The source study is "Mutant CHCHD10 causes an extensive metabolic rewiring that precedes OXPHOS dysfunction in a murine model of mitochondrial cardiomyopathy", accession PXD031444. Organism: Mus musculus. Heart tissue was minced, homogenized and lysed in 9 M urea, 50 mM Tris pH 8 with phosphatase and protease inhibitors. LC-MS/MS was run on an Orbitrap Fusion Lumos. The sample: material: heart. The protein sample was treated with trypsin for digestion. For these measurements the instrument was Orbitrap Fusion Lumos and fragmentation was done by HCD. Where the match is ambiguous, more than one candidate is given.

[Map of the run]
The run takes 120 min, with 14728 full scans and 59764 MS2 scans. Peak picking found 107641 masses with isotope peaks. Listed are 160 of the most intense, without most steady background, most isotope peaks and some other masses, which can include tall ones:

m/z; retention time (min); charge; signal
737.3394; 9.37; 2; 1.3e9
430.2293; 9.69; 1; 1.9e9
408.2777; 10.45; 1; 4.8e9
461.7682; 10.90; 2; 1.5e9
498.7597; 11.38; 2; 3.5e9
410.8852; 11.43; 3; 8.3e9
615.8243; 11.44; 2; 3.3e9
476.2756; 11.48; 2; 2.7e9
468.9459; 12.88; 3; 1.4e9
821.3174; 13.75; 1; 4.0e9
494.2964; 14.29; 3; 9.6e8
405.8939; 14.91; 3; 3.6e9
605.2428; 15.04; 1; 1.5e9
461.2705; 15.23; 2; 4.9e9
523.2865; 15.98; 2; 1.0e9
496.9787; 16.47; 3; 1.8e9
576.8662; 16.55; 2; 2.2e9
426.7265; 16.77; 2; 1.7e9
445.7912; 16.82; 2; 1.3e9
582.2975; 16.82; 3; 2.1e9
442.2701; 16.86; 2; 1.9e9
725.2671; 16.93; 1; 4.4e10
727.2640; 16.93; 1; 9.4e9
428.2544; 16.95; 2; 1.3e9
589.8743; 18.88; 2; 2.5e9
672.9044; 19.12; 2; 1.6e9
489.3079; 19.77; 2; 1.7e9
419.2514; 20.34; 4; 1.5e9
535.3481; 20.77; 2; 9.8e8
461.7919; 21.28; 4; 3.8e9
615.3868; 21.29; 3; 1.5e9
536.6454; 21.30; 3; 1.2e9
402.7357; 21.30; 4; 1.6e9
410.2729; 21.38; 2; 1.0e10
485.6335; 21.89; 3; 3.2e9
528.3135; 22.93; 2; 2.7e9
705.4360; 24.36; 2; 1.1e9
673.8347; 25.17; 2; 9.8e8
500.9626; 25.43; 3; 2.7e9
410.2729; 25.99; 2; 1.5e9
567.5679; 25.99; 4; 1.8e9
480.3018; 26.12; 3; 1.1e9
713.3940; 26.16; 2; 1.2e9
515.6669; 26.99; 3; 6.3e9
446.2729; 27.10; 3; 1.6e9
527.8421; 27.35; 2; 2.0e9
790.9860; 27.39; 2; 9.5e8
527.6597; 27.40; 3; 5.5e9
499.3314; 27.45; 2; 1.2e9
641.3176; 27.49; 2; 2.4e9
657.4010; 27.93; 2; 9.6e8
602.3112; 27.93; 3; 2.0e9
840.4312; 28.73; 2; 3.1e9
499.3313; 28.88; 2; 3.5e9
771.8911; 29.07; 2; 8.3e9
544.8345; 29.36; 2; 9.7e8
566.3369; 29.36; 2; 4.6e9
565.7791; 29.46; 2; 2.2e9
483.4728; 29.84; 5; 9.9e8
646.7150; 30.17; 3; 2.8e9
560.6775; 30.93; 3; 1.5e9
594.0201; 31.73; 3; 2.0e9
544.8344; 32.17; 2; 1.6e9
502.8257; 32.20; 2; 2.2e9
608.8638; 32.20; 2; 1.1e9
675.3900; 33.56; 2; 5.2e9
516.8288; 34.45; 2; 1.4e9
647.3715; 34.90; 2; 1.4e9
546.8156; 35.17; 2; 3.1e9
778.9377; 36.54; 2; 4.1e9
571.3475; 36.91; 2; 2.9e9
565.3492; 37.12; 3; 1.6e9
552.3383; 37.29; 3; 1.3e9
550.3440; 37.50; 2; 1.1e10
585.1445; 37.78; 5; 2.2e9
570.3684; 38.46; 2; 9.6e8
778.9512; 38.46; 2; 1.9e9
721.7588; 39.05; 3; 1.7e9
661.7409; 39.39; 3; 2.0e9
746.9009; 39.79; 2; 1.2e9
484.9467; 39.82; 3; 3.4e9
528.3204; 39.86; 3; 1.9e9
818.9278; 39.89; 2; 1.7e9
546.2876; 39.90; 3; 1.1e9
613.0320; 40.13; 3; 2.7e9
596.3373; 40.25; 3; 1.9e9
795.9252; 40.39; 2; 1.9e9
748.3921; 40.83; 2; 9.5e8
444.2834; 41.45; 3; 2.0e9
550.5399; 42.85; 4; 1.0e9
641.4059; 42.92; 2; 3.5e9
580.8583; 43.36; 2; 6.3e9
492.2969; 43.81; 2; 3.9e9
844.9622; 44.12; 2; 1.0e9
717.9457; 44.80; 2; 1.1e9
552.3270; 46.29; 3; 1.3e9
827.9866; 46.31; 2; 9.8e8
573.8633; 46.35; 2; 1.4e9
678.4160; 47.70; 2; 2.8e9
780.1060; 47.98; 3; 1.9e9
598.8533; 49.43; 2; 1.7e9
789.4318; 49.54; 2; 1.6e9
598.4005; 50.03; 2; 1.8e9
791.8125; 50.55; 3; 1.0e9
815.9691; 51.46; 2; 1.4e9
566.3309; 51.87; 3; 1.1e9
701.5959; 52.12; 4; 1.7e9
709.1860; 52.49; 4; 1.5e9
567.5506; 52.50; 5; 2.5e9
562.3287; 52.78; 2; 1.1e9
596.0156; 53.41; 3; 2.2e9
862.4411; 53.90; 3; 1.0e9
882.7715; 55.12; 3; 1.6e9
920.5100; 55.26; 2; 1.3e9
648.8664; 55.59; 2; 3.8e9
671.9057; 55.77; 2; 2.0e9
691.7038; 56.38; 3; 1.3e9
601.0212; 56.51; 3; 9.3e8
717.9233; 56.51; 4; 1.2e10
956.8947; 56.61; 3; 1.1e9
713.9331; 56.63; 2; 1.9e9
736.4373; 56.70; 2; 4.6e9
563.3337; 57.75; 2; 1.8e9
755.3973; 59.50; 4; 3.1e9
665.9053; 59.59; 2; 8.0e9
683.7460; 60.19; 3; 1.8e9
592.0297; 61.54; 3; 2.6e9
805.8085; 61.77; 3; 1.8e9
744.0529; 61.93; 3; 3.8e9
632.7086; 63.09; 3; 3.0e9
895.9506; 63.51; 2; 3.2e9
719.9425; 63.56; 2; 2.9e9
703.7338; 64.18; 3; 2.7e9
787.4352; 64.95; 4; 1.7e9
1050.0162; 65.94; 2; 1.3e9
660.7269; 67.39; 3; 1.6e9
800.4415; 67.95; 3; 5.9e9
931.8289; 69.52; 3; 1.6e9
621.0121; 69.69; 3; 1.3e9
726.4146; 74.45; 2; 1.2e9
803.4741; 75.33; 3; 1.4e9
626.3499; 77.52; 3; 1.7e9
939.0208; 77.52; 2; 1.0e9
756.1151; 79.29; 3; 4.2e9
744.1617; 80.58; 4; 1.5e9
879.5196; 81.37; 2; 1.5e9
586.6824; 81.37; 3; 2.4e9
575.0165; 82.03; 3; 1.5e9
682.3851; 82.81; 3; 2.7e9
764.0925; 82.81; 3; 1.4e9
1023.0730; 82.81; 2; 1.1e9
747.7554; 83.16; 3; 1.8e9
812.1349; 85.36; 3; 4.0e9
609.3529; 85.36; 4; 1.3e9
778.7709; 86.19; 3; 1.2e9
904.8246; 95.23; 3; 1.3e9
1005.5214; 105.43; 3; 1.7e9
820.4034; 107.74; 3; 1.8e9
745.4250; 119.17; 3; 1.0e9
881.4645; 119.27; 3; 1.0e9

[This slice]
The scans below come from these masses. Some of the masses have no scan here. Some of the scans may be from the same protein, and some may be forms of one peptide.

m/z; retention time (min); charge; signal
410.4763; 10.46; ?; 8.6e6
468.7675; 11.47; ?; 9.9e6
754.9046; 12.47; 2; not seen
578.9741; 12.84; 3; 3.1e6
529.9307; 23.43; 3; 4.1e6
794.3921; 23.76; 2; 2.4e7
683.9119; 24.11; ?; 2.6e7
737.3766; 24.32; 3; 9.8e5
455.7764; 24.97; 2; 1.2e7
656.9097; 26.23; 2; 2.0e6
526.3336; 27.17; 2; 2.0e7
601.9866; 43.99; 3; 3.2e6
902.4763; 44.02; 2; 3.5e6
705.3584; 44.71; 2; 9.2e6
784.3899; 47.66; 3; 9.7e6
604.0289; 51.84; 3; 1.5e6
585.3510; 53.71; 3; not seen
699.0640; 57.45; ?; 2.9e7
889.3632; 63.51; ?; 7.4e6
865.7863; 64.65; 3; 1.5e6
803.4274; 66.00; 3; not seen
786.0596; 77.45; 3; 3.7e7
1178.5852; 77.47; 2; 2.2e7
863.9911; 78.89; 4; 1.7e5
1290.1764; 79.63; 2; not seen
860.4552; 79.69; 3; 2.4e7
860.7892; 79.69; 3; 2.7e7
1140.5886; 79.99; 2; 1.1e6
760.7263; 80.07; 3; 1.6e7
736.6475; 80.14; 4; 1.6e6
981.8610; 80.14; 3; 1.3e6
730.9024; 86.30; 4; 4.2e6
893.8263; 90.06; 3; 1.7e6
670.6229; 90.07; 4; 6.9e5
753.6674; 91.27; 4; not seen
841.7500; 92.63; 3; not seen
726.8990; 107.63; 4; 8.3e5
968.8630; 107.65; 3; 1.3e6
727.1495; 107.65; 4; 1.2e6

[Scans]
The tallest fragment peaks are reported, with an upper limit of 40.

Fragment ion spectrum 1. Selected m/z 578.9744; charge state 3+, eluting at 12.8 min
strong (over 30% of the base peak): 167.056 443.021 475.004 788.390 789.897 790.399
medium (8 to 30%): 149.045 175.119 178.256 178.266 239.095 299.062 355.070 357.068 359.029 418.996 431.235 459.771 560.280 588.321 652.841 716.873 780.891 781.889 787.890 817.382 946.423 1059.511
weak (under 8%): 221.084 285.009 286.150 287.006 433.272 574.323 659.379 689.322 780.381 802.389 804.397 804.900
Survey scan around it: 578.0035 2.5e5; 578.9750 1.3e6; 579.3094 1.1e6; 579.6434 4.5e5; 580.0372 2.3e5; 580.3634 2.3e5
Assignment: [+304.2071]-QSRLEQEEQQR
Conf.: very high
Protein: Mitochondrial import inner membrane translocase subunit TIM50 (Timm50, Q9D880)
Fragment ions: {"175.12": "y1", "652.84": "b8^2", "588.32": "b7^2", "431.24": "y3", "817.38": "y6", "716.87": "b9^2", "459.77": "b5^2", "560.28": "y4", "1059.51": "y8", "946.42": "y7", "433.27": "b1", "659.38": "b3-17", "689.32": "y5", "286.15": "y2-17"}

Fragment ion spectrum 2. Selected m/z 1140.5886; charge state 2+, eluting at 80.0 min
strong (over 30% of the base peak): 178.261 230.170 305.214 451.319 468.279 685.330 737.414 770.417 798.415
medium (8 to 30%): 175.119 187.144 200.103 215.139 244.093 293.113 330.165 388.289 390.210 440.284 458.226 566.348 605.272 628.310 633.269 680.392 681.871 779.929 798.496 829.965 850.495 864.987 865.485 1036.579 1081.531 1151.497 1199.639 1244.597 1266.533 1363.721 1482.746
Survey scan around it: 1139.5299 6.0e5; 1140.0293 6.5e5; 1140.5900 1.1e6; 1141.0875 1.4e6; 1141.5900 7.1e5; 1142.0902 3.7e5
Assignment: [+304.2071]-YC[+57.0215]GLPGEYWLGNDK[+304.2071]
Conf.: very high
Protein: Fibrinogen beta chain (Fgb, Q8K0E8)
Fragment ions: {"798.42": "b4", "685.33": "b3", "770.42": "a4", "737.41": "y4", "451.32": "y1", "468.28": "b1", "305.21": "tag ion", "1482.75": "y10", "850.50": "y5", "566.35": "y2", "440.28": "a1", "628.31": "b2", "1081.53": "b7", "1244.60": "b8", "1036.58": "y6", "680.39": "y3", "633.27": "int PGEYW", "293.11": "int EY", "1199.64": "y7"}

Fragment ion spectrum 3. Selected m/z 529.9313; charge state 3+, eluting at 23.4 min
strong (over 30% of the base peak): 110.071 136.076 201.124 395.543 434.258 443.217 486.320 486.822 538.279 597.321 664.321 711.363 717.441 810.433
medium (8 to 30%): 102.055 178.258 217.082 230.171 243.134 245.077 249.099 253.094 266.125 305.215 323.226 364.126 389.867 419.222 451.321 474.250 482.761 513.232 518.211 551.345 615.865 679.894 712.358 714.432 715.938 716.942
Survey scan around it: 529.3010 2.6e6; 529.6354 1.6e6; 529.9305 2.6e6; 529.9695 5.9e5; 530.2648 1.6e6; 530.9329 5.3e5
Assignment: [+304.2071]-EYNVHQHDEL
Conf.: very high
Protein: Peptidyl-prolyl cis-trans isomerase FKBP7 (Fkbp7, O54998)
Fragment ions: {"711.36": "b3", "434.26": "b1", "110.07": "Imm-H", "810.43": "b4", "597.32": "b2", "136.08": "Imm-Y", "538.28": "b6^2", "664.32": "b8^2", "243.13": "y2-18", "266.13": "int HQ", "474.25": "b5^2", "217.08": "int DE-28", "513.23": "y4", "305.22": "tag ion", "245.08": "int DE", "518.21": "int HQHD", "253.09": "int HD", "102.06": "Imm-E"}

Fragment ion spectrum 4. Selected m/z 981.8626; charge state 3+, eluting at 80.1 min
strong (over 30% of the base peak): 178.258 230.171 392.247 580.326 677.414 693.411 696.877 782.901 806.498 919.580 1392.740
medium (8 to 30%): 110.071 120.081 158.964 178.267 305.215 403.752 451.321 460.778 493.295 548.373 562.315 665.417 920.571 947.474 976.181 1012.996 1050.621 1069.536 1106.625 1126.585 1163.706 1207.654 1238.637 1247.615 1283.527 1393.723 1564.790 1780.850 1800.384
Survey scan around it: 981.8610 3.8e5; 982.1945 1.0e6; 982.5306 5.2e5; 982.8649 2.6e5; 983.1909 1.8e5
Assignment: [+304.2071]-STSIIIMLTDGDANTGESRPEK[+304.2071]
Conf.: very high
Protein: Inter-alpha-trypsin inhibitor heavy chain H3 (Itih3, Q61704)
Fragment ions: {"806.50": "b5", "693.41": "b4", "919.58": "b6", "580.33": "b3", "696.88": "y10^2", "392.25": "b1", "1392.74": "y10", "677.41": "y3", "782.90": "y12^2", "451.32": "y1", "1050.62": "b7", "305.22": "tag ion", "1564.79": "y12", "460.78": "y5^2", "493.30": "b2", "947.47": "y15^2", "665.42": "a4", "562.32": "b3-18", "1780.85": "y14", "1106.63": "y7", "1069.54": "y17^2", "1163.71": "b8", "1207.65": "y8", "976.18": "precursor-17^3", "1013.00": "y16^2"}

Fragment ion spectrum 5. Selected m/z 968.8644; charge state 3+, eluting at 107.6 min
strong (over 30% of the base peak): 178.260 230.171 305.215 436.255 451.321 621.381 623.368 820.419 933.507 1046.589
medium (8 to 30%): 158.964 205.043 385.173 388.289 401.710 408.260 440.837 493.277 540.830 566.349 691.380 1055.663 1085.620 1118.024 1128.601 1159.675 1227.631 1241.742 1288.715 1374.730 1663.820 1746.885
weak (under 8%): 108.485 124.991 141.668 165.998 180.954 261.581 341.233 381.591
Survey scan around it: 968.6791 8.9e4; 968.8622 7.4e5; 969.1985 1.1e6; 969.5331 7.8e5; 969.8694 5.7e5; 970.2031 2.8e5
Assignment: [+304.2071]-MGPTELLIEMEDWK[+304.2071]GDK[+304.2071]
Conf.: very high
Protein: Fibrinogen beta chain (Fgb, Q8K0E8)
Fragment ions: {"436.26": "b1", "820.42": "b5", "623.37": "y3", "451.32": "y1", "1046.59": "b7", "933.51": "b6", "305.22": "tag ion", "621.38": "y5^2", "493.28": "b2", "1159.68": "b8", "1241.74": "y5", "408.26": "a1", "1663.82": "b12", "1288.72": "b9", "1055.66": "y4", "691.38": "b4", "1227.63": "b16^2", "566.35": "y2", "385.17": "int GPTE"}

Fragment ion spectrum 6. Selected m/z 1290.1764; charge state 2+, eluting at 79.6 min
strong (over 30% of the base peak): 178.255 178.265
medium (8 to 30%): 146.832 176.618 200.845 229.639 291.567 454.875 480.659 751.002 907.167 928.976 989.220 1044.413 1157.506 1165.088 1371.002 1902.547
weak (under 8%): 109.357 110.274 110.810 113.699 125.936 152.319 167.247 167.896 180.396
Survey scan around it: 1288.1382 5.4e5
Assignment: [+304.2071]-IQK[+304.2071]LESDISAQMEYC[+57.0215]R
Conf.: low
Protein: Fibrinogen beta chain (Fgb, Q8K0E8), if the peptide is right
Fragment ions: {"1157.51": "y9", "1044.41": "y8"}

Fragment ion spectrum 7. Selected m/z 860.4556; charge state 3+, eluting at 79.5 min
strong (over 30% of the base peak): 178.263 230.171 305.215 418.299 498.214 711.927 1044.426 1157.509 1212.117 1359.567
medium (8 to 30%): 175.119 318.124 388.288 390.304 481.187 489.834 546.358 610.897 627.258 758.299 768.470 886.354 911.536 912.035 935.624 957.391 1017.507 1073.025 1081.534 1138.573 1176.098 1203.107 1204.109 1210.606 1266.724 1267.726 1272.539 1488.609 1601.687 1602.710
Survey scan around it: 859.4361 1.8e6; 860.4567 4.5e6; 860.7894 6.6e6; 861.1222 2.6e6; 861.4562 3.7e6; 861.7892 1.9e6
Assignment: [+304.2071]-IQK[+304.2071]LESDISAQMEYC[+57.0215]R
Conf.: very high
Protein: Fibrinogen beta chain (Fgb, Q8K0E8)
Fragment ions: {"1157.51": "y9", "711.93": "b7^2", "418.30": "b1", "1044.43": "y8", "498.21": "y3", "305.22": "tag ion", "1359.57": "y11", "175.12": "y1", "390.30": "a1", "610.90": "b5^2", "489.83": "b3^2", "1488.61": "y12", "768.47": "b8^2", "957.39": "y7", "546.36": "b2", "886.35": "y6", "318.12": "y2-17", "1601.69": "y13", "758.30": "y5", "1081.53": "y15^2", "627.26": "y4", "912.04": "b11^2+i", "481.19": "y3-17", "1272.54": "y10", "911.54": "b11^2", "1073.03": "y15-17^2", "1017.51": "y14^2"}

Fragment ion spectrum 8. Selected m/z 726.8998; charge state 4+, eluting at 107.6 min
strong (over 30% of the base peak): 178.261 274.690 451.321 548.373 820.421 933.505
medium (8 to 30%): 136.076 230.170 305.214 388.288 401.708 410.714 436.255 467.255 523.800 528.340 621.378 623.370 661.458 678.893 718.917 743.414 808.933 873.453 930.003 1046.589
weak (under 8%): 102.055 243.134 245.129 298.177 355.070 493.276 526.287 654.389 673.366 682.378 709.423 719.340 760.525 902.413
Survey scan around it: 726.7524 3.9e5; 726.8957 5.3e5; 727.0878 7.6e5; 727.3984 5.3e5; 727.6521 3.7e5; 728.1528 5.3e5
Same neutral mass as scan 5, in a different charge state and at about the same time. Recurring here: scan 5's b1, b2, b5, b6, b7, y1, y3 and y5^2.
Assignment: [+304.2071]-MGPTELLIEMEDWK[+304.2071]GDK[+304.2071]
Conf.: very high
Protein: Fibrinogen beta chain (Fgb, Q8K0E8)
Fragment ions: {"820.42": "b5", "451.32": "y1", "933.51": "b6", "623.37": "y3", "1046.59": "b7", "621.38": "y5^2", "305.21": "tag ion", "743.41": "y7^2", "873.45": "y9^2", "930.00": "y10^2", "528.34": "y4^2", "436.26": "b1", "808.93": "y8^2", "678.89": "y6^2", "493.28": "b2", "673.37": "b4-18", "243.13": "int EL", "102.06": "Imm-E"}

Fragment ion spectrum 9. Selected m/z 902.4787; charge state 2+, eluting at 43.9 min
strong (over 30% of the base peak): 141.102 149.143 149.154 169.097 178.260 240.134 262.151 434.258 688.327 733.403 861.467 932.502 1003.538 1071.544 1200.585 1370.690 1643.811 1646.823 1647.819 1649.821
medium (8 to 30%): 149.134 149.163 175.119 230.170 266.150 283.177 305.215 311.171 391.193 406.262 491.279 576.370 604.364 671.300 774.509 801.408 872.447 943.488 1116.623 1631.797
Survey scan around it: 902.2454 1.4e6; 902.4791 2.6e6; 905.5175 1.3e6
Assignment: [+304.2071]-EGLEQAALPAEESR
Conf.: very high
Protein: Thioredoxin-related transmembrane protein 4 (Tmx4, Q8C0L0)
Fragment ions: {"688.33": "y6", "169.10": "int PA", "1003.54": "b7", "1370.69": "y13", "262.15": "y2", "434.26": "b1", "932.50": "b6", "733.40": "b4", "1071.54": "y10", "1200.59": "y11", "861.47": "b5", "141.10": "int PA-28", "1116.62": "b8", "175.12": "y1", "604.36": "b3", "943.49": "y9", "671.30": "y6-17", "305.22": "tag ion", "391.19": "y3", "872.45": "y8", "406.26": "a1", "801.41": "y7", "491.28": "b2", "576.37": "a3"}

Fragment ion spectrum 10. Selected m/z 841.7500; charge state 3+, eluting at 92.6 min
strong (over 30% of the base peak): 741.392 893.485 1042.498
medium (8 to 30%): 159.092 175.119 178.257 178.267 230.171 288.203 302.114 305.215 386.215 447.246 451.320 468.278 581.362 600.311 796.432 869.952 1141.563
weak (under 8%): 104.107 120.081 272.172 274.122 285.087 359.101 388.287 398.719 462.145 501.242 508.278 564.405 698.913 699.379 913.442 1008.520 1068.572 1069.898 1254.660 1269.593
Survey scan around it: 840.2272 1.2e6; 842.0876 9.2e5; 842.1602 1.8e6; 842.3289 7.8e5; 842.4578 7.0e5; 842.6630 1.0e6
Assignment: [+304.2071]-YLC[+57.0215]WDVLC[+57.0215]TDPPVVDNPR
Conf.: very high
Protein: Lysosomal alpha-mannosidase (Man2b1, O09159)
Fragment ions: {"893.49": "y8", "1042.50": "b5", "741.39": "b3", "581.36": "b2", "796.43": "y7", "1141.56": "b6", "468.28": "b1", "447.25": "y8^2", "386.22": "y3", "159.09": "Imm-W", "305.22": "tag ion", "302.11": "int WD", "175.12": "y1", "600.31": "y5", "462.15": "int C[+57.0215]WD", "398.72": "y7^2", "501.24": "y4", "1008.52": "y9", "1269.59": "y11", "272.17": "y2", "274.12": "int LC[+57.0215]", "1254.66": "b7", "699.38": "y6", "508.28": "int PPVVD"}

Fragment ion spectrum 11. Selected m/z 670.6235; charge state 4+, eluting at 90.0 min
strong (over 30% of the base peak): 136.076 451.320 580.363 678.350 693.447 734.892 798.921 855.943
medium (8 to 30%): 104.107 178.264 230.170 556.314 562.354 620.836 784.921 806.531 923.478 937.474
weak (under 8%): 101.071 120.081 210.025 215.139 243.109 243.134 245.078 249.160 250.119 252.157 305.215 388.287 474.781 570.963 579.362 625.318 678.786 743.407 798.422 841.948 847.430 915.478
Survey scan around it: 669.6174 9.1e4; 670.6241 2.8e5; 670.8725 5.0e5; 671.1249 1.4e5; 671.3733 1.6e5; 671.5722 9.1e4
Assignment: [+304.2071]-YRGPGIYEDLQNYILEK[+304.2071]
Conf.: very high
Protein: Thioredoxin-related transmembrane protein 4 (Tmx4, Q8C0L0)
Fragment ions: {"678.35": "b9^2", "855.94": "b12^2", "693.45": "y3", "136.08": "Imm-Y", "451.32": "y1", "580.36": "y2", "798.92": "b11^2", "734.89": "b10^2", "806.53": "y4", "937.47": "b13^2", "784.92": "y10^2", "562.35": "y2-18", "620.84": "b8^2", "556.31": "b7^2", "847.43": "b12-17^2", "101.07": "Imm-Q", "243.11": "int QN", "243.13": "int LE", "305.22": "tag ion", "215.14": "int LE-28", "474.78": "b6^2", "245.08": "int ED"}

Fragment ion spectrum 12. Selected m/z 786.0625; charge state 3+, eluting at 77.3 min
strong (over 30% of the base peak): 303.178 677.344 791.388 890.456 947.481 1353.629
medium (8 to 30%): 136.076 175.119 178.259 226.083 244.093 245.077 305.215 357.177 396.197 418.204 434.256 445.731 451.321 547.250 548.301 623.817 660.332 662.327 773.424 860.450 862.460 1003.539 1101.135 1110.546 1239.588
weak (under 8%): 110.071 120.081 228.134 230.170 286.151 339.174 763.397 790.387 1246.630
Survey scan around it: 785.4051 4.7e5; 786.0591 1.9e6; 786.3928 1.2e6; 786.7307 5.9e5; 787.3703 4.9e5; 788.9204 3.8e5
Assignment: [+304.2071]-ENENVINEYSSILEDQR
Conf.: very high
Protein: Fibrinogen beta chain (Fgb, Q8K0E8)
Fragment ions: {"791.39": "b4", "890.46": "b5", "303.18": "y2", "947.48": "y8", "677.34": "b3", "1353.63": "y11", "660.33": "y5", "1110.55": "y9", "1003.54": "b6", "860.45": "y7", "244.09": "int NE", "547.25": "y4", "862.46": "a5", "548.30": "b2", "305.22": "tag ion", "434.26": "b1", "226.08": "int NE-18", "175.12": "y1", "136.08": "Imm-Y", "773.42": "y6", "418.20": "y3", "1239.59": "y10", "245.08": "int ED", "357.18": "int INE", "228.13": "int IN", "763.40": "a4", "286.15": "y2-17", "1246.63": "b8"}

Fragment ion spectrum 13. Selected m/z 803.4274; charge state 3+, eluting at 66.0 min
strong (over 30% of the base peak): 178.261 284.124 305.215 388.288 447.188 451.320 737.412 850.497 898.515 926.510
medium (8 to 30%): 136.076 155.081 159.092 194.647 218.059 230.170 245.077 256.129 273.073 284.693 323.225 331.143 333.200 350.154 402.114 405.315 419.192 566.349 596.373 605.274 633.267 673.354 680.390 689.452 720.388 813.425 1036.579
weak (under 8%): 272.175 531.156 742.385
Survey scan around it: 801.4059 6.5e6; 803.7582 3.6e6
Relative to scan 2, this peptide measures about 128.10 Da heavier. The peaks in common include that scan's y1, y2, y3, y4, y5 and y6. Moved by the same mass: scan 2's b1 to 596.37 (b2 here), b3 to 813.43 (b4 here), b4 to 926.51 (b5 here).
Assignment: K[+304.2071]YC[+57.0215]GLPGEYWLGNDK[+304.2071]
Conf.: high
Protein: Fibrinogen beta chain (Fgb, Q8K0E8)
Fragment ions: {"737.41": "y4", "451.32": "y1", "284.12": "int PGE", "926.51": "b5", "850.50": "y5", "898.52": "a5", "305.22": "tag ion", "447.19": "int PGEY", "159.09": "Imm-W", "136.08": "Imm-Y", "813.43": "b4", "596.37": "b2", "155.08": "int PG", "566.35": "y2", "680.39": "y3", "1036.58": "y6", "218.06": "int C[+57.0215]G", "633.27": "int PGEYW", "405.32": "a1", "720.39": "y4-17", "331.14": "int C[+57.0215]GL"}

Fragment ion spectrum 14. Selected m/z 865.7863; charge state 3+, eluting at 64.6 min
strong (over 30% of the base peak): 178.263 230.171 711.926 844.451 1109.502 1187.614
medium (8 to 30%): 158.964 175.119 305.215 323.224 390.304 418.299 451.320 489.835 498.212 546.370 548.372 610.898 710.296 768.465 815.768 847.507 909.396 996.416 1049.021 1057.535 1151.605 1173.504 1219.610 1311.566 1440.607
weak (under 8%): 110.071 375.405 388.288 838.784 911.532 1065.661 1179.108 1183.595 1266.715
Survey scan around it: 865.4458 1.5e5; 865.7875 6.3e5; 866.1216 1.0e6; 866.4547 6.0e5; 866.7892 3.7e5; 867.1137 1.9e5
Against scan 7, the neutral mass is about 15.99 Da heavier. Shared peaks include that scan's b1, b3^2, b5^2, b7^2, b8^2, b11^2, y1 and y3. Shifted by that mass: scan 7's y9 to 1173.50.
Assignment: [+304.2071]-IQK[+304.2071]LESDISAQM[+15.9949]EYC[+57.0215]R
Conf.: very high
Protein: Fibrinogen beta chain (Fgb, Q8K0E8)
Fragment ions: {"844.45": "precursor-64^3", "711.93": "b7^2", "1109.50": "y9-64", "996.42": "y8-64", "418.30": "b1", "305.22": "tag ion", "610.90": "b5^2", "390.30": "a1", "175.12": "y1", "1311.57": "y11-64", "498.21": "y3", "546.37": "b4^2", "768.47": "b8^2", "1440.61": "y12-64", "489.84": "b3^2", "710.30": "y5-64", "847.51": "b10^2", "1173.50": "y9", "911.53": "b11^2"}

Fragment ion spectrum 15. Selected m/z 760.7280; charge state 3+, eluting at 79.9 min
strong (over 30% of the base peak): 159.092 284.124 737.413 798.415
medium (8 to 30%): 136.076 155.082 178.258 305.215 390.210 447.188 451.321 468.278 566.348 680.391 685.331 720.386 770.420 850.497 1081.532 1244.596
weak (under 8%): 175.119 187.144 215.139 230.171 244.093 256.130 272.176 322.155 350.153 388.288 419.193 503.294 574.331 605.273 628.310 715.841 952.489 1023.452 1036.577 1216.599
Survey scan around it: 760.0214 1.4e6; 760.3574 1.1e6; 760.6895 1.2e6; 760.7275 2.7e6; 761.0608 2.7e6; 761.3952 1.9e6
Same neutral mass as scan 2, in a different charge state and at about the same time. Recurring here: that scan's b7, b8, y1, y2, y3, y4, y5 and y6.
Assignment: [+304.2071]-YC[+57.0215]GLPGEYWLGNDK[+304.2071]
Conf.: very high
Protein: Fibrinogen beta chain (Fgb, Q8K0E8)
Fragment ions: {"798.42": "b4", "737.41": "y4", "159.09": "Imm-W", "284.12": "int PGE", "451.32": "y1", "770.42": "a4", "685.33": "b3", "1081.53": "b7", "1244.60": "b8", "136.08": "Imm-Y", "850.50": "y5", "447.19": "int PGEY", "566.35": "y2", "680.39": "y3", "720.39": "y4-17", "468.28": "b1", "155.08": "int PG", "305.22": "tag ion", "628.31": "b2", "322.16": "int YW-28", "952.49": "b6", "350.15": "int YW", "1036.58": "y6", "1216.60": "a8"}

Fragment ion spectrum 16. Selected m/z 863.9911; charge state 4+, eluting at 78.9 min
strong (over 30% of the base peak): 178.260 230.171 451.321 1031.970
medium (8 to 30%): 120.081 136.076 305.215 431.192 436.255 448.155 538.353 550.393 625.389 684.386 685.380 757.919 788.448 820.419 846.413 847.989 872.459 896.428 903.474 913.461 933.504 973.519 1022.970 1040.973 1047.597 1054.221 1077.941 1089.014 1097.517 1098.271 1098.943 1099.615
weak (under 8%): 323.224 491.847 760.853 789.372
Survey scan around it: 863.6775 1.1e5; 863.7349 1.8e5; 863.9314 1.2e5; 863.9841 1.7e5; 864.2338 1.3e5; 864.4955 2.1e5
Assignment: [+304.2071]-MGPTELLIEM[+15.9949]EDWK[+304.2071]GDK[+304.2071]VK[+304.2071] selected as M+1
Conf.: moderate
Runners-up: [+304.2071]-MGPTELLIEMEDW[+15.9949]K[+304.2071]GDK[+304.2071]VK[+304.2071] selected as M+1 [very low]
Same sequence; the site is what is uncertain.
Protein: Fibrinogen beta chain (Fgb, Q8K0E8)
Fragment ions (first sequence): {"451.32": "y1", "820.42": "b5", "305.22": "tag ion", "933.50": "b6", "550.39": "y2", "436.26": "b1", "491.85": "y3^2"}

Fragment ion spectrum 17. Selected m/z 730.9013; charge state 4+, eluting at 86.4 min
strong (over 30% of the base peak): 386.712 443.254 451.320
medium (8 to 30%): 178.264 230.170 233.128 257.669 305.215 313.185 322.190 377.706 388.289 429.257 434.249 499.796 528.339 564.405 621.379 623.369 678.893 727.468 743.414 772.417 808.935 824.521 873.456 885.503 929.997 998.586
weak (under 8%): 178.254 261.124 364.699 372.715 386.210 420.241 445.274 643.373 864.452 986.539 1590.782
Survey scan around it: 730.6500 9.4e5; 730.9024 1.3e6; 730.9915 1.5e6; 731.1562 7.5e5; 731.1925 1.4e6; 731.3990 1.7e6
Relative to scan 5, this peptide measures about 16.00 Da heavier. Shared peaks include that scan's y1, y3 and y5^2.
Assignment: [+304.2071]-M[+15.9949]GPTELLIEMEDWK[+304.2071]GDK[+304.2071]
Conf.: high
Protein: Fibrinogen beta chain (Fgb, Q8K0E8)
Fragment ions: {"451.32": "y1", "772.42": "y14^3", "885.50": "b6-64", "621.38": "y5^2", "873.46": "y9^2", "808.94": "y8^2", "623.37": "y3", "930.00": "y10^2", "678.89": "y6^2", "528.34": "y4^2", "998.59": "b7-64", "305.22": "tag ion", "743.41": "y7^2", "864.45": "y9-18^2", "986.54": "y11^2", "445.27": "b2-64", "643.37": "b4-64"}

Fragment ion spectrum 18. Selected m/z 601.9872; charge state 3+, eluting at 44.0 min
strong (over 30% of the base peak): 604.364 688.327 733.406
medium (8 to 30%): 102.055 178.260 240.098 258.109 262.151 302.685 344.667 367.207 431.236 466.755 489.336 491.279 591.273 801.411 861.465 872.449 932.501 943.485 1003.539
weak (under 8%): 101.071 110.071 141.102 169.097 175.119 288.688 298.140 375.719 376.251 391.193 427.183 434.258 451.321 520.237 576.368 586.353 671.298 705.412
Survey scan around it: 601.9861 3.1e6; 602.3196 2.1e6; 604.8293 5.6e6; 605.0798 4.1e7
The same neutral mass as scan 9, in a different charge state and at about the same time. Shared peaks include scan 9's b7, y1, y2, y3, y6, y7, y8 and y9.
Assignment: [+304.2071]-EGLEQAALPAEESR
Conf.: very high
Protein: Thioredoxin-related transmembrane protein 4 (Tmx4, Q8C0L0)
Fragment ions: {"688.33": "y6", "604.36": "b3", "733.41": "b4", "491.28": "b2", "872.45": "y8", "344.67": "y6^2", "801.41": "y7", "861.47": "b5", "1003.54": "b7", "591.27": "y5", "240.10": "int EQ-18", "262.15": "y2", "943.49": "y9", "258.11": "int EQ", "932.50": "b6", "102.06": "Imm-E", "101.07": "Imm-Q", "576.37": "a3", "434.26": "b1", "671.30": "y6-17", "175.12": "y1", "520.24": "y4", "391.19": "y3", "298.14": "int PAE", "169.10": "int PA", "427.18": "int PAEE", "141.10": "int PA-28", "705.41": "a4", "586.35": "b3-18"}

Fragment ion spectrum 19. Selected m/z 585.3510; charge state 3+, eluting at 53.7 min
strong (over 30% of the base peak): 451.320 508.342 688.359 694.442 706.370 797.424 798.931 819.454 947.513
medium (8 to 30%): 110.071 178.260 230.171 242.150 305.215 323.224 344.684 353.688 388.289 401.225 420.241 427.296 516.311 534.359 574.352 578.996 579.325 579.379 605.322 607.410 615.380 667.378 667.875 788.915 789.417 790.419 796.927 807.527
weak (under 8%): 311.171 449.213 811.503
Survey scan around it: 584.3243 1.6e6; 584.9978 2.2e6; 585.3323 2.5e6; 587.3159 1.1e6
Assignment: [+304.2071]-NGETLQISVGK[+304.2071]
Conf.: very high
Protein: Thioredoxin-related transmembrane protein 4 (Tmx4, Q8C0L0)
Fragment ions: {"508.34": "y2", "706.37": "b4", "819.45": "b5", "451.32": "y1", "947.51": "b6", "694.44": "y4", "688.36": "b4-18", "605.32": "b3", "607.41": "y3", "305.22": "tag ion", "807.53": "y5", "242.15": "int LQ"}

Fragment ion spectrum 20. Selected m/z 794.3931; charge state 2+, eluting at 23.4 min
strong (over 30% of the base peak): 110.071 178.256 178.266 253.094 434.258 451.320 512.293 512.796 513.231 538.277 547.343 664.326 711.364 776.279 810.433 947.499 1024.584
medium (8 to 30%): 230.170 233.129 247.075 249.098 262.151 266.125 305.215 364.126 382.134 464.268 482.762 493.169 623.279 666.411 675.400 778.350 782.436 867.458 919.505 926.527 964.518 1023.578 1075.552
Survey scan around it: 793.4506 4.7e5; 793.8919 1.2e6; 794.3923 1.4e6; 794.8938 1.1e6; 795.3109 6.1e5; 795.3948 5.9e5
The same neutral mass as scan 3, in a different charge state and at about the same time. The peaks in common include that scan's b1, b3, b4, b6^2, b8^2 and y4.
Assignment: [+304.2071]-EYNVHQHDEL
Conf.: very high
Protein: Peptidyl-prolyl cis-trans isomerase FKBP7 (Fkbp7, O54998)
Fragment ions: {"810.43": "b4", "434.26": "b1", "711.36": "b3", "110.07": "Imm-H", "513.23": "y4", "664.33": "b8^2", "538.28": "b6^2", "947.50": "b5", "782.44": "a4", "364.13": "int HDE-18", "305.22": "tag ion", "382.13": "int HDE", "778.35": "y6", "623.28": "y5-18", "1075.55": "b6"}

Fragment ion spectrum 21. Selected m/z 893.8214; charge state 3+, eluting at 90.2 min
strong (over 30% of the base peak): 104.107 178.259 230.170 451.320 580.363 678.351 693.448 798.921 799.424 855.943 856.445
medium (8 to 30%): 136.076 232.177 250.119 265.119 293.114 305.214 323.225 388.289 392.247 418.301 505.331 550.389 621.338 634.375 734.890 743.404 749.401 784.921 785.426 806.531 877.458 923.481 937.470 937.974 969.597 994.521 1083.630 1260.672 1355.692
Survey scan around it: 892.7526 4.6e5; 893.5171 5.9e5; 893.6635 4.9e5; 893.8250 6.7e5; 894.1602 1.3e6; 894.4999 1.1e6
Same neutral mass as scan 11, in a different charge state and at about the same time. Recurring here: that scan's b11^2, b12^2, b13^2, y1, y2, y3, y4 and y10^2.
Assignment: [+304.2071]-YRGPGIYEDLQNYILEK[+304.2071]
Conf.: high
Protein: Thioredoxin-related transmembrane protein 4 (Tmx4, Q8C0L0)
Fragment ions: {"451.32": "y1", "856.45": "b12^2+i", "678.35": "b9^2", "693.45": "y3", "855.94": "b12^2", "580.36": "y2", "799.42": "b11^2+i", "798.92": "b11^2", "305.21": "tag ion", "136.08": "Imm-Y", "937.97": "b13^2+i", "806.53": "y4", "1355.69": "b9", "293.11": "int YE", "937.47": "b13^2", "734.89": "b10^2", "265.12": "int YE-28", "969.60": "y5", "785.43": "y10^2+i", "1083.63": "y6", "784.92": "y10^2"}

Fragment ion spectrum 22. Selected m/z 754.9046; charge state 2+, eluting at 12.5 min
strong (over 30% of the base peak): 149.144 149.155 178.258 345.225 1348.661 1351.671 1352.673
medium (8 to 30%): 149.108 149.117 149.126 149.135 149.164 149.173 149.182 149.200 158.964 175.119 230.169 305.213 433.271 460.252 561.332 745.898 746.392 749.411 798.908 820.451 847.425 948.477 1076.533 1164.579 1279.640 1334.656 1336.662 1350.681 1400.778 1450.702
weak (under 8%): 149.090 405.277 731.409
Assignment: [+304.2071]-QQTSATQDAVR
Conf.: very high
Protein: Lysosomal alpha-mannosidase (Man2b1, O09159)
Fragment ions: {"345.23": "y3", "175.12": "y1", "1164.58": "b8", "1076.53": "y10", "433.27": "b1", "847.43": "y8", "820.45": "b5", "460.25": "y4", "948.48": "y9", "561.33": "b2", "746.39": "precursor-17^2", "749.41": "b4", "745.90": "precursor-18^2", "305.21": "tag ion", "405.28": "a1"}

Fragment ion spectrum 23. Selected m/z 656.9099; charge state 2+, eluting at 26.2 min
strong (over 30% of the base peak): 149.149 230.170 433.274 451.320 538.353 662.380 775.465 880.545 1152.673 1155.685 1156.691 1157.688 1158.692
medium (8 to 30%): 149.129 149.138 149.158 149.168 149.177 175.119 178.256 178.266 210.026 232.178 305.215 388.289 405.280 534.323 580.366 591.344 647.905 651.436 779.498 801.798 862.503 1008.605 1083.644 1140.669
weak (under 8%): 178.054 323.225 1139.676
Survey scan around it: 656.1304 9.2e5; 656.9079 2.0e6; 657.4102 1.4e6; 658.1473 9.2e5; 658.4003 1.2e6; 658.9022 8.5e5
Assignment: [+304.2071]-QTGALSK[+304.2071]
Conf.: very high
Protein: Iron-sulfur clusters transporter ABCB7, mitochondrial (Abcb7, Q61102)
Fragment ions: {"451.32": "y1", "880.55": "y6", "433.27": "b1", "538.35": "y2", "775.47": "b5", "662.38": "b4", "779.50": "y5", "305.22": "tag ion", "651.44": "y3", "534.32": "b2", "405.28": "a1", "862.50": "b6", "591.34": "b3", "647.91": "precursor-18^2"}

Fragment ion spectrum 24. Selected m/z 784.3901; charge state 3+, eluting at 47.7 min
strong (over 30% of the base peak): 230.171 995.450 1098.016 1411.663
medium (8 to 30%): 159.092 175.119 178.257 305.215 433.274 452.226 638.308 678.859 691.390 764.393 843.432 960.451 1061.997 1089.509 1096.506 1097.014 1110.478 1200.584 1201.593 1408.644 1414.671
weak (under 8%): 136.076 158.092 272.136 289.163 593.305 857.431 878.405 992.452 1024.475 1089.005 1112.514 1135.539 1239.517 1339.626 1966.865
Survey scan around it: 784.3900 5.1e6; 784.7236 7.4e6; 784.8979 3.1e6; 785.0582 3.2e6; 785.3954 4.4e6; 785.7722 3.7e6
Assignment: [+304.2071]-QC[+57.0215]SK[+304.2071]EDGGGWWYNR
Conf.: very high
Protein: Fibrinogen beta chain (Fgb, Q8K0E8)
Fragment ions: {"995.45": "y8", "175.12": "y1", "433.27": "b1", "159.09": "Imm-W", "305.22": "tag ion", "678.86": "b6^2", "764.39": "b9^2", "1110.48": "y9", "638.31": "y4", "452.23": "y3", "136.08": "Imm-Y", "272.14": "y2-17", "857.43": "b10^2", "1239.52": "y10", "593.31": "b2", "289.16": "y2", "158.09": "y1-17"}

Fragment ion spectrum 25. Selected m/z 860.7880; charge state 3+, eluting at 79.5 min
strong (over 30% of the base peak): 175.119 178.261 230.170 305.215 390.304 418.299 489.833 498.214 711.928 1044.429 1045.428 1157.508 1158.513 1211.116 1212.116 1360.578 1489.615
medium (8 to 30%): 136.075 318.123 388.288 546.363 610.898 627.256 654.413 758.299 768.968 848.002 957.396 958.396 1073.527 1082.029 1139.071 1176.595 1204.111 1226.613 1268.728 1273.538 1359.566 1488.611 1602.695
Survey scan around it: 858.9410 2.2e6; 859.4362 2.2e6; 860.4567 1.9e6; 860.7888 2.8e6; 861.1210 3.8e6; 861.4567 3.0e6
Assignment: [+304.2071]-IQK[+304.2071]LESDISAQMEYC[+57.0215]R selected as M+1
Conf.: very high
Protein: Fibrinogen beta chain (Fgb, Q8K0E8)
Fragment ions: {"1158.51": "y9+i", "418.30": "b1", "1157.51": "y9", "305.22": "tag ion", "711.93": "b7^2", "175.12": "y1", "1045.43": "y8+i", "498.21": "y3", "390.30": "a1", "1360.58": "y11+i", "1044.43": "y8", "1489.62": "y12+i", "489.83": "b3^2", "1359.57": "y11", "610.90": "b5^2", "546.36": "b2", "1488.61": "y12", "627.26": "y4", "318.12": "y2-17", "958.40": "y7+i", "654.41": "b6^2", "957.40": "y7", "136.08": "Imm-Y", "758.30": "y5"}

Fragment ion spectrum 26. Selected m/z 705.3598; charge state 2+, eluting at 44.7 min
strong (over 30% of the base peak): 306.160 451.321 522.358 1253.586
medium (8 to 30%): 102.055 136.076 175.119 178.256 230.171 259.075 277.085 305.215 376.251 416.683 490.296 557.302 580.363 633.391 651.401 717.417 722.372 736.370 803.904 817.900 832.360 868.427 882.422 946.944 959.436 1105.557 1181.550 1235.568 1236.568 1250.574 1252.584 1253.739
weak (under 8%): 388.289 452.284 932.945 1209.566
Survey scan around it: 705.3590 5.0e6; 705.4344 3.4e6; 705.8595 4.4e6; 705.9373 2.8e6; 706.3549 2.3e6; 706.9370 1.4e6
Assignment: [+304.2071]-FTYTGTEMR
Conf.: high
Protein: Lys-63-specific deubiquitinase BRCC36 (Brcc3, P46737)
Fragment ions: {"306.16": "y2", "305.22": "tag ion", "175.12": "y1", "102.06": "Imm-E", "136.08": "Imm-Y", "452.28": "b1"}

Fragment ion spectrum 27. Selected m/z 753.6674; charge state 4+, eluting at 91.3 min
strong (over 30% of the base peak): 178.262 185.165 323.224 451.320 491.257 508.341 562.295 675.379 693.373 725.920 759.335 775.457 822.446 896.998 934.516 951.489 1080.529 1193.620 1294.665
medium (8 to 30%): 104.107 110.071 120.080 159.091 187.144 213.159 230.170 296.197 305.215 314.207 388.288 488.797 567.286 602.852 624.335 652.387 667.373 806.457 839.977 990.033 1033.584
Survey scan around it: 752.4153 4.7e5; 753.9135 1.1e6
Assignment: [+304.2071]-ETTGIQVWNEVFVIDRPNGTK[+304.2071]
Conf.: very high
Protein: Atlastin-2 (Atl2, Q6PA06)
Fragment ions: {"693.37": "b4", "725.92": "y10^2", "934.52": "b6", "1193.62": "b18-17^2", "897.00": "y13^2", "775.46": "y11^2", "451.32": "y1", "990.03": "y14^2", "806.46": "b5", "159.09": "Imm-W", "1033.58": "b7", "305.22": "tag ion", "488.80": "y6^2", "120.08": "Imm-F", "652.39": "y9^2", "839.98": "y12^2", "602.85": "y8^2"}

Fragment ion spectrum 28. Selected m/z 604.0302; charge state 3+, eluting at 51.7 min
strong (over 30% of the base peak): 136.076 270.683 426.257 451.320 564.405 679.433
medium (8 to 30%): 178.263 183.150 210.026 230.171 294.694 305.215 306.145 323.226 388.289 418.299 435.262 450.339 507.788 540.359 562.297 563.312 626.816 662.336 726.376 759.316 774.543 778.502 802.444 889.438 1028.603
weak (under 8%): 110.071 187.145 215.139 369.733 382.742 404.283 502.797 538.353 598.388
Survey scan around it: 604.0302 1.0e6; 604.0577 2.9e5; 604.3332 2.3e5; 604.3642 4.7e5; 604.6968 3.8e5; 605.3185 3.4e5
Assignment: [+304.2071]-VAGGSGSESPLLK[+304.2071]
Conf.: high
Protein: Phosphatidylserine synthase 2 (Ptdss2, Q9Z1X2)
Fragment ions: {"451.32": "y1", "564.41": "y2", "305.22": "tag ion", "774.54": "y4", "802.44": "b7-18", "404.28": "b1"}

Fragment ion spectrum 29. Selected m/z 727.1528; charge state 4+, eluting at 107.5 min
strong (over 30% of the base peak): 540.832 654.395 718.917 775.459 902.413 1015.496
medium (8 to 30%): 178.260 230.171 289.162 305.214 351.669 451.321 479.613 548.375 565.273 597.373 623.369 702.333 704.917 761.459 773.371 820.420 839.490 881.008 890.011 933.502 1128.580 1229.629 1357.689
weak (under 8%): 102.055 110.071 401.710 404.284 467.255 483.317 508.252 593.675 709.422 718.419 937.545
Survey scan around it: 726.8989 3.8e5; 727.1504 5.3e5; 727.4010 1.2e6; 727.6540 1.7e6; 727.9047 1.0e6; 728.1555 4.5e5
Assignment: [+304.2071]-MGPTELLIEMEDWK[+304.2071]GDK[+304.2071] selected as M+1
Conf.: moderate
Protein: Fibrinogen beta chain (Fgb, Q8K0E8), if the peptide is right
Fragment ions: {"820.42": "b5", "451.32": "y1", "623.37": "y3", "933.50": "b6", "305.21": "tag ion", "102.06": "Imm-E"}

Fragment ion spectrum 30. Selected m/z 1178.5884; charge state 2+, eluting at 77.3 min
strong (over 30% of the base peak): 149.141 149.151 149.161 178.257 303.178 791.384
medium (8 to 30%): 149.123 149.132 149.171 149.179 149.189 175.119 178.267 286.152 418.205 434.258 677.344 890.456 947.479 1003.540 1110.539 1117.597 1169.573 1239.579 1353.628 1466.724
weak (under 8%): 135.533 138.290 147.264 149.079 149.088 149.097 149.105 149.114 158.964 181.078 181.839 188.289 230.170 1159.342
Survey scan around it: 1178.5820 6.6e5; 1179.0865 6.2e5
Same neutral mass as scan 12, at another charge and at about the same time. Shared peaks include scan 12's b6, y1, y2, y3, y8, y9, y10 and y11.
Assignment: [+304.2071]-ENENVINEYSSILEDQR
Conf.: very high
Protein: Fibrinogen beta chain (Fgb, Q8K0E8)
Fragment ions: {"303.18": "y2", "791.38": "b4", "434.26": "b1", "890.46": "b5", "1353.63": "y11", "1239.58": "y10", "1003.54": "b6", "286.15": "y2-17", "175.12": "y1", "947.48": "y8", "1110.54": "y9", "1466.72": "y12", "677.34": "b3", "1169.57": "precursor-18^2", "418.21": "y3"}

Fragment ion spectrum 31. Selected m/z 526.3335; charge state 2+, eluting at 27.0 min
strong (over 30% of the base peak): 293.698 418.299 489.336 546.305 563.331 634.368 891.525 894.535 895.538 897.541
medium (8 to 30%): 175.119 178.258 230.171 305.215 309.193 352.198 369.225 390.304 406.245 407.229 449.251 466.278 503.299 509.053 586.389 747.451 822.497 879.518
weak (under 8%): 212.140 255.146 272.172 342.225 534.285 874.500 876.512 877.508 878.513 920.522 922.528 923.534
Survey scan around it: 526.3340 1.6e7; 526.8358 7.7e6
Assignment: [+304.2071]-LAPPPPR
Conf.: very high
Protein: Mitochondrial import inner membrane translocase subunit TIM50 (Timm50, Q9D880)
Fragment ions: {"489.34": "b2", "563.33": "y5", "418.30": "b1", "546.31": "y5-17", "634.37": "y6", "352.20": "y3-17", "390.30": "a1", "449.25": "y4-17", "175.12": "y1", "586.39": "b3", "305.22": "tag ion", "466.28": "y4", "369.23": "y3", "255.15": "y2-17", "272.17": "y2"}

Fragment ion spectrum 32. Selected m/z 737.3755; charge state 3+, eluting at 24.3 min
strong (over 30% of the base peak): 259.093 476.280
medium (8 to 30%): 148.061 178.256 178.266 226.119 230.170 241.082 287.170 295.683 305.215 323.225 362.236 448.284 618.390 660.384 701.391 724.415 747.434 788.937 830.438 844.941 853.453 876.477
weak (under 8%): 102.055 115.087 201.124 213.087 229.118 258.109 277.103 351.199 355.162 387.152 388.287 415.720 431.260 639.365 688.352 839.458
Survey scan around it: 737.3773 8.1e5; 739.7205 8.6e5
Assignment: [+304.2071]-GNPQEGK[+304.2071]QEEVEEE
Conf.: very high
Protein: Choline transporter-like protein (Slc44a2, A0A1L1SU40)
Fragment ions: {"476.28": "b2", "259.09": "y2-18", "853.45": "b10^2", "660.38": "b7^2", "148.06": "y1", "788.94": "b9^2", "305.22": "tag ion", "830.44": "b5", "701.39": "b4", "226.12": "int PQ", "724.42": "b8^2", "747.43": "int QEGK[+304.2071]", "618.39": "int GK[+304.2071]Q", "448.28": "a2", "362.24": "b1", "844.94": "b10-17^2", "229.12": "int EV", "102.06": "Imm-E", "258.11": "int QE", "277.10": "y2", "201.12": "int EV-28", "355.16": "int PQE", "387.15": "int QEE"}

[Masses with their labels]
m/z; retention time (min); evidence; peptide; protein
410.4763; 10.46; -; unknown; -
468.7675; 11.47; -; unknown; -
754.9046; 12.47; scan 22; [+304.2071]-QQTSATQDAVR; Man2b1
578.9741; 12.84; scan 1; [+304.2071]-QSRLEQEEQQR; Timm50
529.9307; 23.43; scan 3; [+304.2071]-EYNVHQHDEL; Fkbp7
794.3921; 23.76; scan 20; [+304.2071]-EYNVHQHDEL; Fkbp7
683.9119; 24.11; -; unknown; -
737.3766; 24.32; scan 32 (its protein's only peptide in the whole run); [+304.2071]-GNPQEGK[+304.2071]QEEVEEE; Slc44a2 (rests on one peptide)
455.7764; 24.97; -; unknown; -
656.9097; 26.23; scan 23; [+304.2071]-QTGALSK[+304.2071]; Abcb7
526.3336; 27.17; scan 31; [+304.2071]-LAPPPPR; Timm50
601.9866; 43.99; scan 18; [+304.2071]-EGLEQAALPAEESR; Tmx4
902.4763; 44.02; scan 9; [+304.2071]-EGLEQAALPAEESR; Tmx4
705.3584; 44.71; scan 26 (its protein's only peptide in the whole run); [+304.2071]-FTYTGTEMR; Brcc3 (rests on one peptide)
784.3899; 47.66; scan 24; [+304.2071]-QC[+57.0215]SK[+304.2071]EDGGGWWYNR; Fgb
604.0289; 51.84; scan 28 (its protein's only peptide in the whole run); [+304.2071]-VAGGSGSESPLLK[+304.2071]; Ptdss2 (rests on one peptide)
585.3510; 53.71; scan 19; [+304.2071]-NGETLQISVGK[+304.2071]; Tmx4
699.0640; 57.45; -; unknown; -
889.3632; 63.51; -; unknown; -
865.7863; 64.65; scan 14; [+304.2071]-IQK[+304.2071]LESDISAQM[+15.9949]EYC[+57.0215]R; Fgb
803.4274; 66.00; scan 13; K[+304.2071]YC[+57.0215]GLPGEYWLGNDK[+304.2071]; Fgb
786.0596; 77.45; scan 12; [+304.2071]-ENENVINEYSSILEDQR; Fgb
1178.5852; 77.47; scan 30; [+304.2071]-ENENVINEYSSILEDQR; Fgb
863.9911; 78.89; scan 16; [+304.2071]-MGPTELLIEM[+15.9949]EDWK[+304.2071]GDK[+304.2071]VK[+304.2071] selected as M+1 (site uncertain); Fgb
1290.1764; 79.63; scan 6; [+304.2071]-IQK[+304.2071]LESDISAQMEYC[+57.0215]R (uncertain); Fgb, if the peptide is right
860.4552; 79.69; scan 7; [+304.2071]-IQK[+304.2071]LESDISAQMEYC[+57.0215]R; Fgb
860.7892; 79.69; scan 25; [+304.2071]-IQK[+304.2071]LESDISAQMEYC[+57.0215]R selected as M+1; Fgb
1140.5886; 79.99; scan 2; [+304.2071]-YC[+57.0215]GLPGEYWLGNDK[+304.2071]; Fgb
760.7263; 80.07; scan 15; [+304.2071]-YC[+57.0215]GLPGEYWLGNDK[+304.2071]; Fgb
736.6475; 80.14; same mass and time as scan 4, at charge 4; [+304.2071]-STSIIIMLTDGDANTGESRPEK[+304.2071]; Itih3
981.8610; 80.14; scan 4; [+304.2071]-STSIIIMLTDGDANTGESRPEK[+304.2071]; Itih3
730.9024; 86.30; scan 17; [+304.2071]-M[+15.9949]GPTELLIEMEDWK[+304.2071]GDK[+304.2071]; Fgb
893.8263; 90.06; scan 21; [+304.2071]-YRGPGIYEDLQNYILEK[+304.2071]; Tmx4
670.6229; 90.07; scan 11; [+304.2071]-YRGPGIYEDLQNYILEK[+304.2071]; Tmx4
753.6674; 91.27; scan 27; [+304.2071]-ETTGIQVWNEVFVIDRPNGTK[+304.2071]; Atl2
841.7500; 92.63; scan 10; [+304.2071]-YLC[+57.0215]WDVLC[+57.0215]TDPPVVDNPR; Man2b1
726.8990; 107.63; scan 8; [+304.2071]-MGPTELLIEMEDWK[+304.2071]GDK[+304.2071]; Fgb
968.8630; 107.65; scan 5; [+304.2071]-MGPTELLIEMEDWK[+304.2071]GDK[+304.2071]; Fgb
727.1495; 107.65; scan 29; [+304.2071]-MGPTELLIEMEDWK[+304.2071]GDK[+304.2071] selected as M+1 (uncertain); Fgb, if the peptide is right

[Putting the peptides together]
- Scans 1 and 31: 2 peptides of Mitochondrial import inner membrane translocase subunit TIM50 (Timm50, Q9D880). These scans cover residues 26-32 and 315-325 of its 353 residues.
- Scans 2, 5, 7, 8, 12, 13, 14, 15, 16, 17, 24, 25 and 30: 7 peptides of Fibrinogen beta chain (Fgb, Q8K0E8). These scans cover residues 154-170, 199-214, 304-318, 325-343 and 413-426 of its 481 residues. Scans 6 and 29 may belong here too.
- Scans 9, 11, 18, 19 and 21: 3 peptides of Thioredoxin-related transmembrane protein 4 (Tmx4, Q8C0L0). These scans cover residues 21-34, 76-86 and 118-134 of its 335 residues.
- Scans 10 and 22: 2 peptides of Lysosomal alpha-mannosidase (Man2b1, O09159). These scans cover residues 130-140 and 266-283 of its 1013 residues.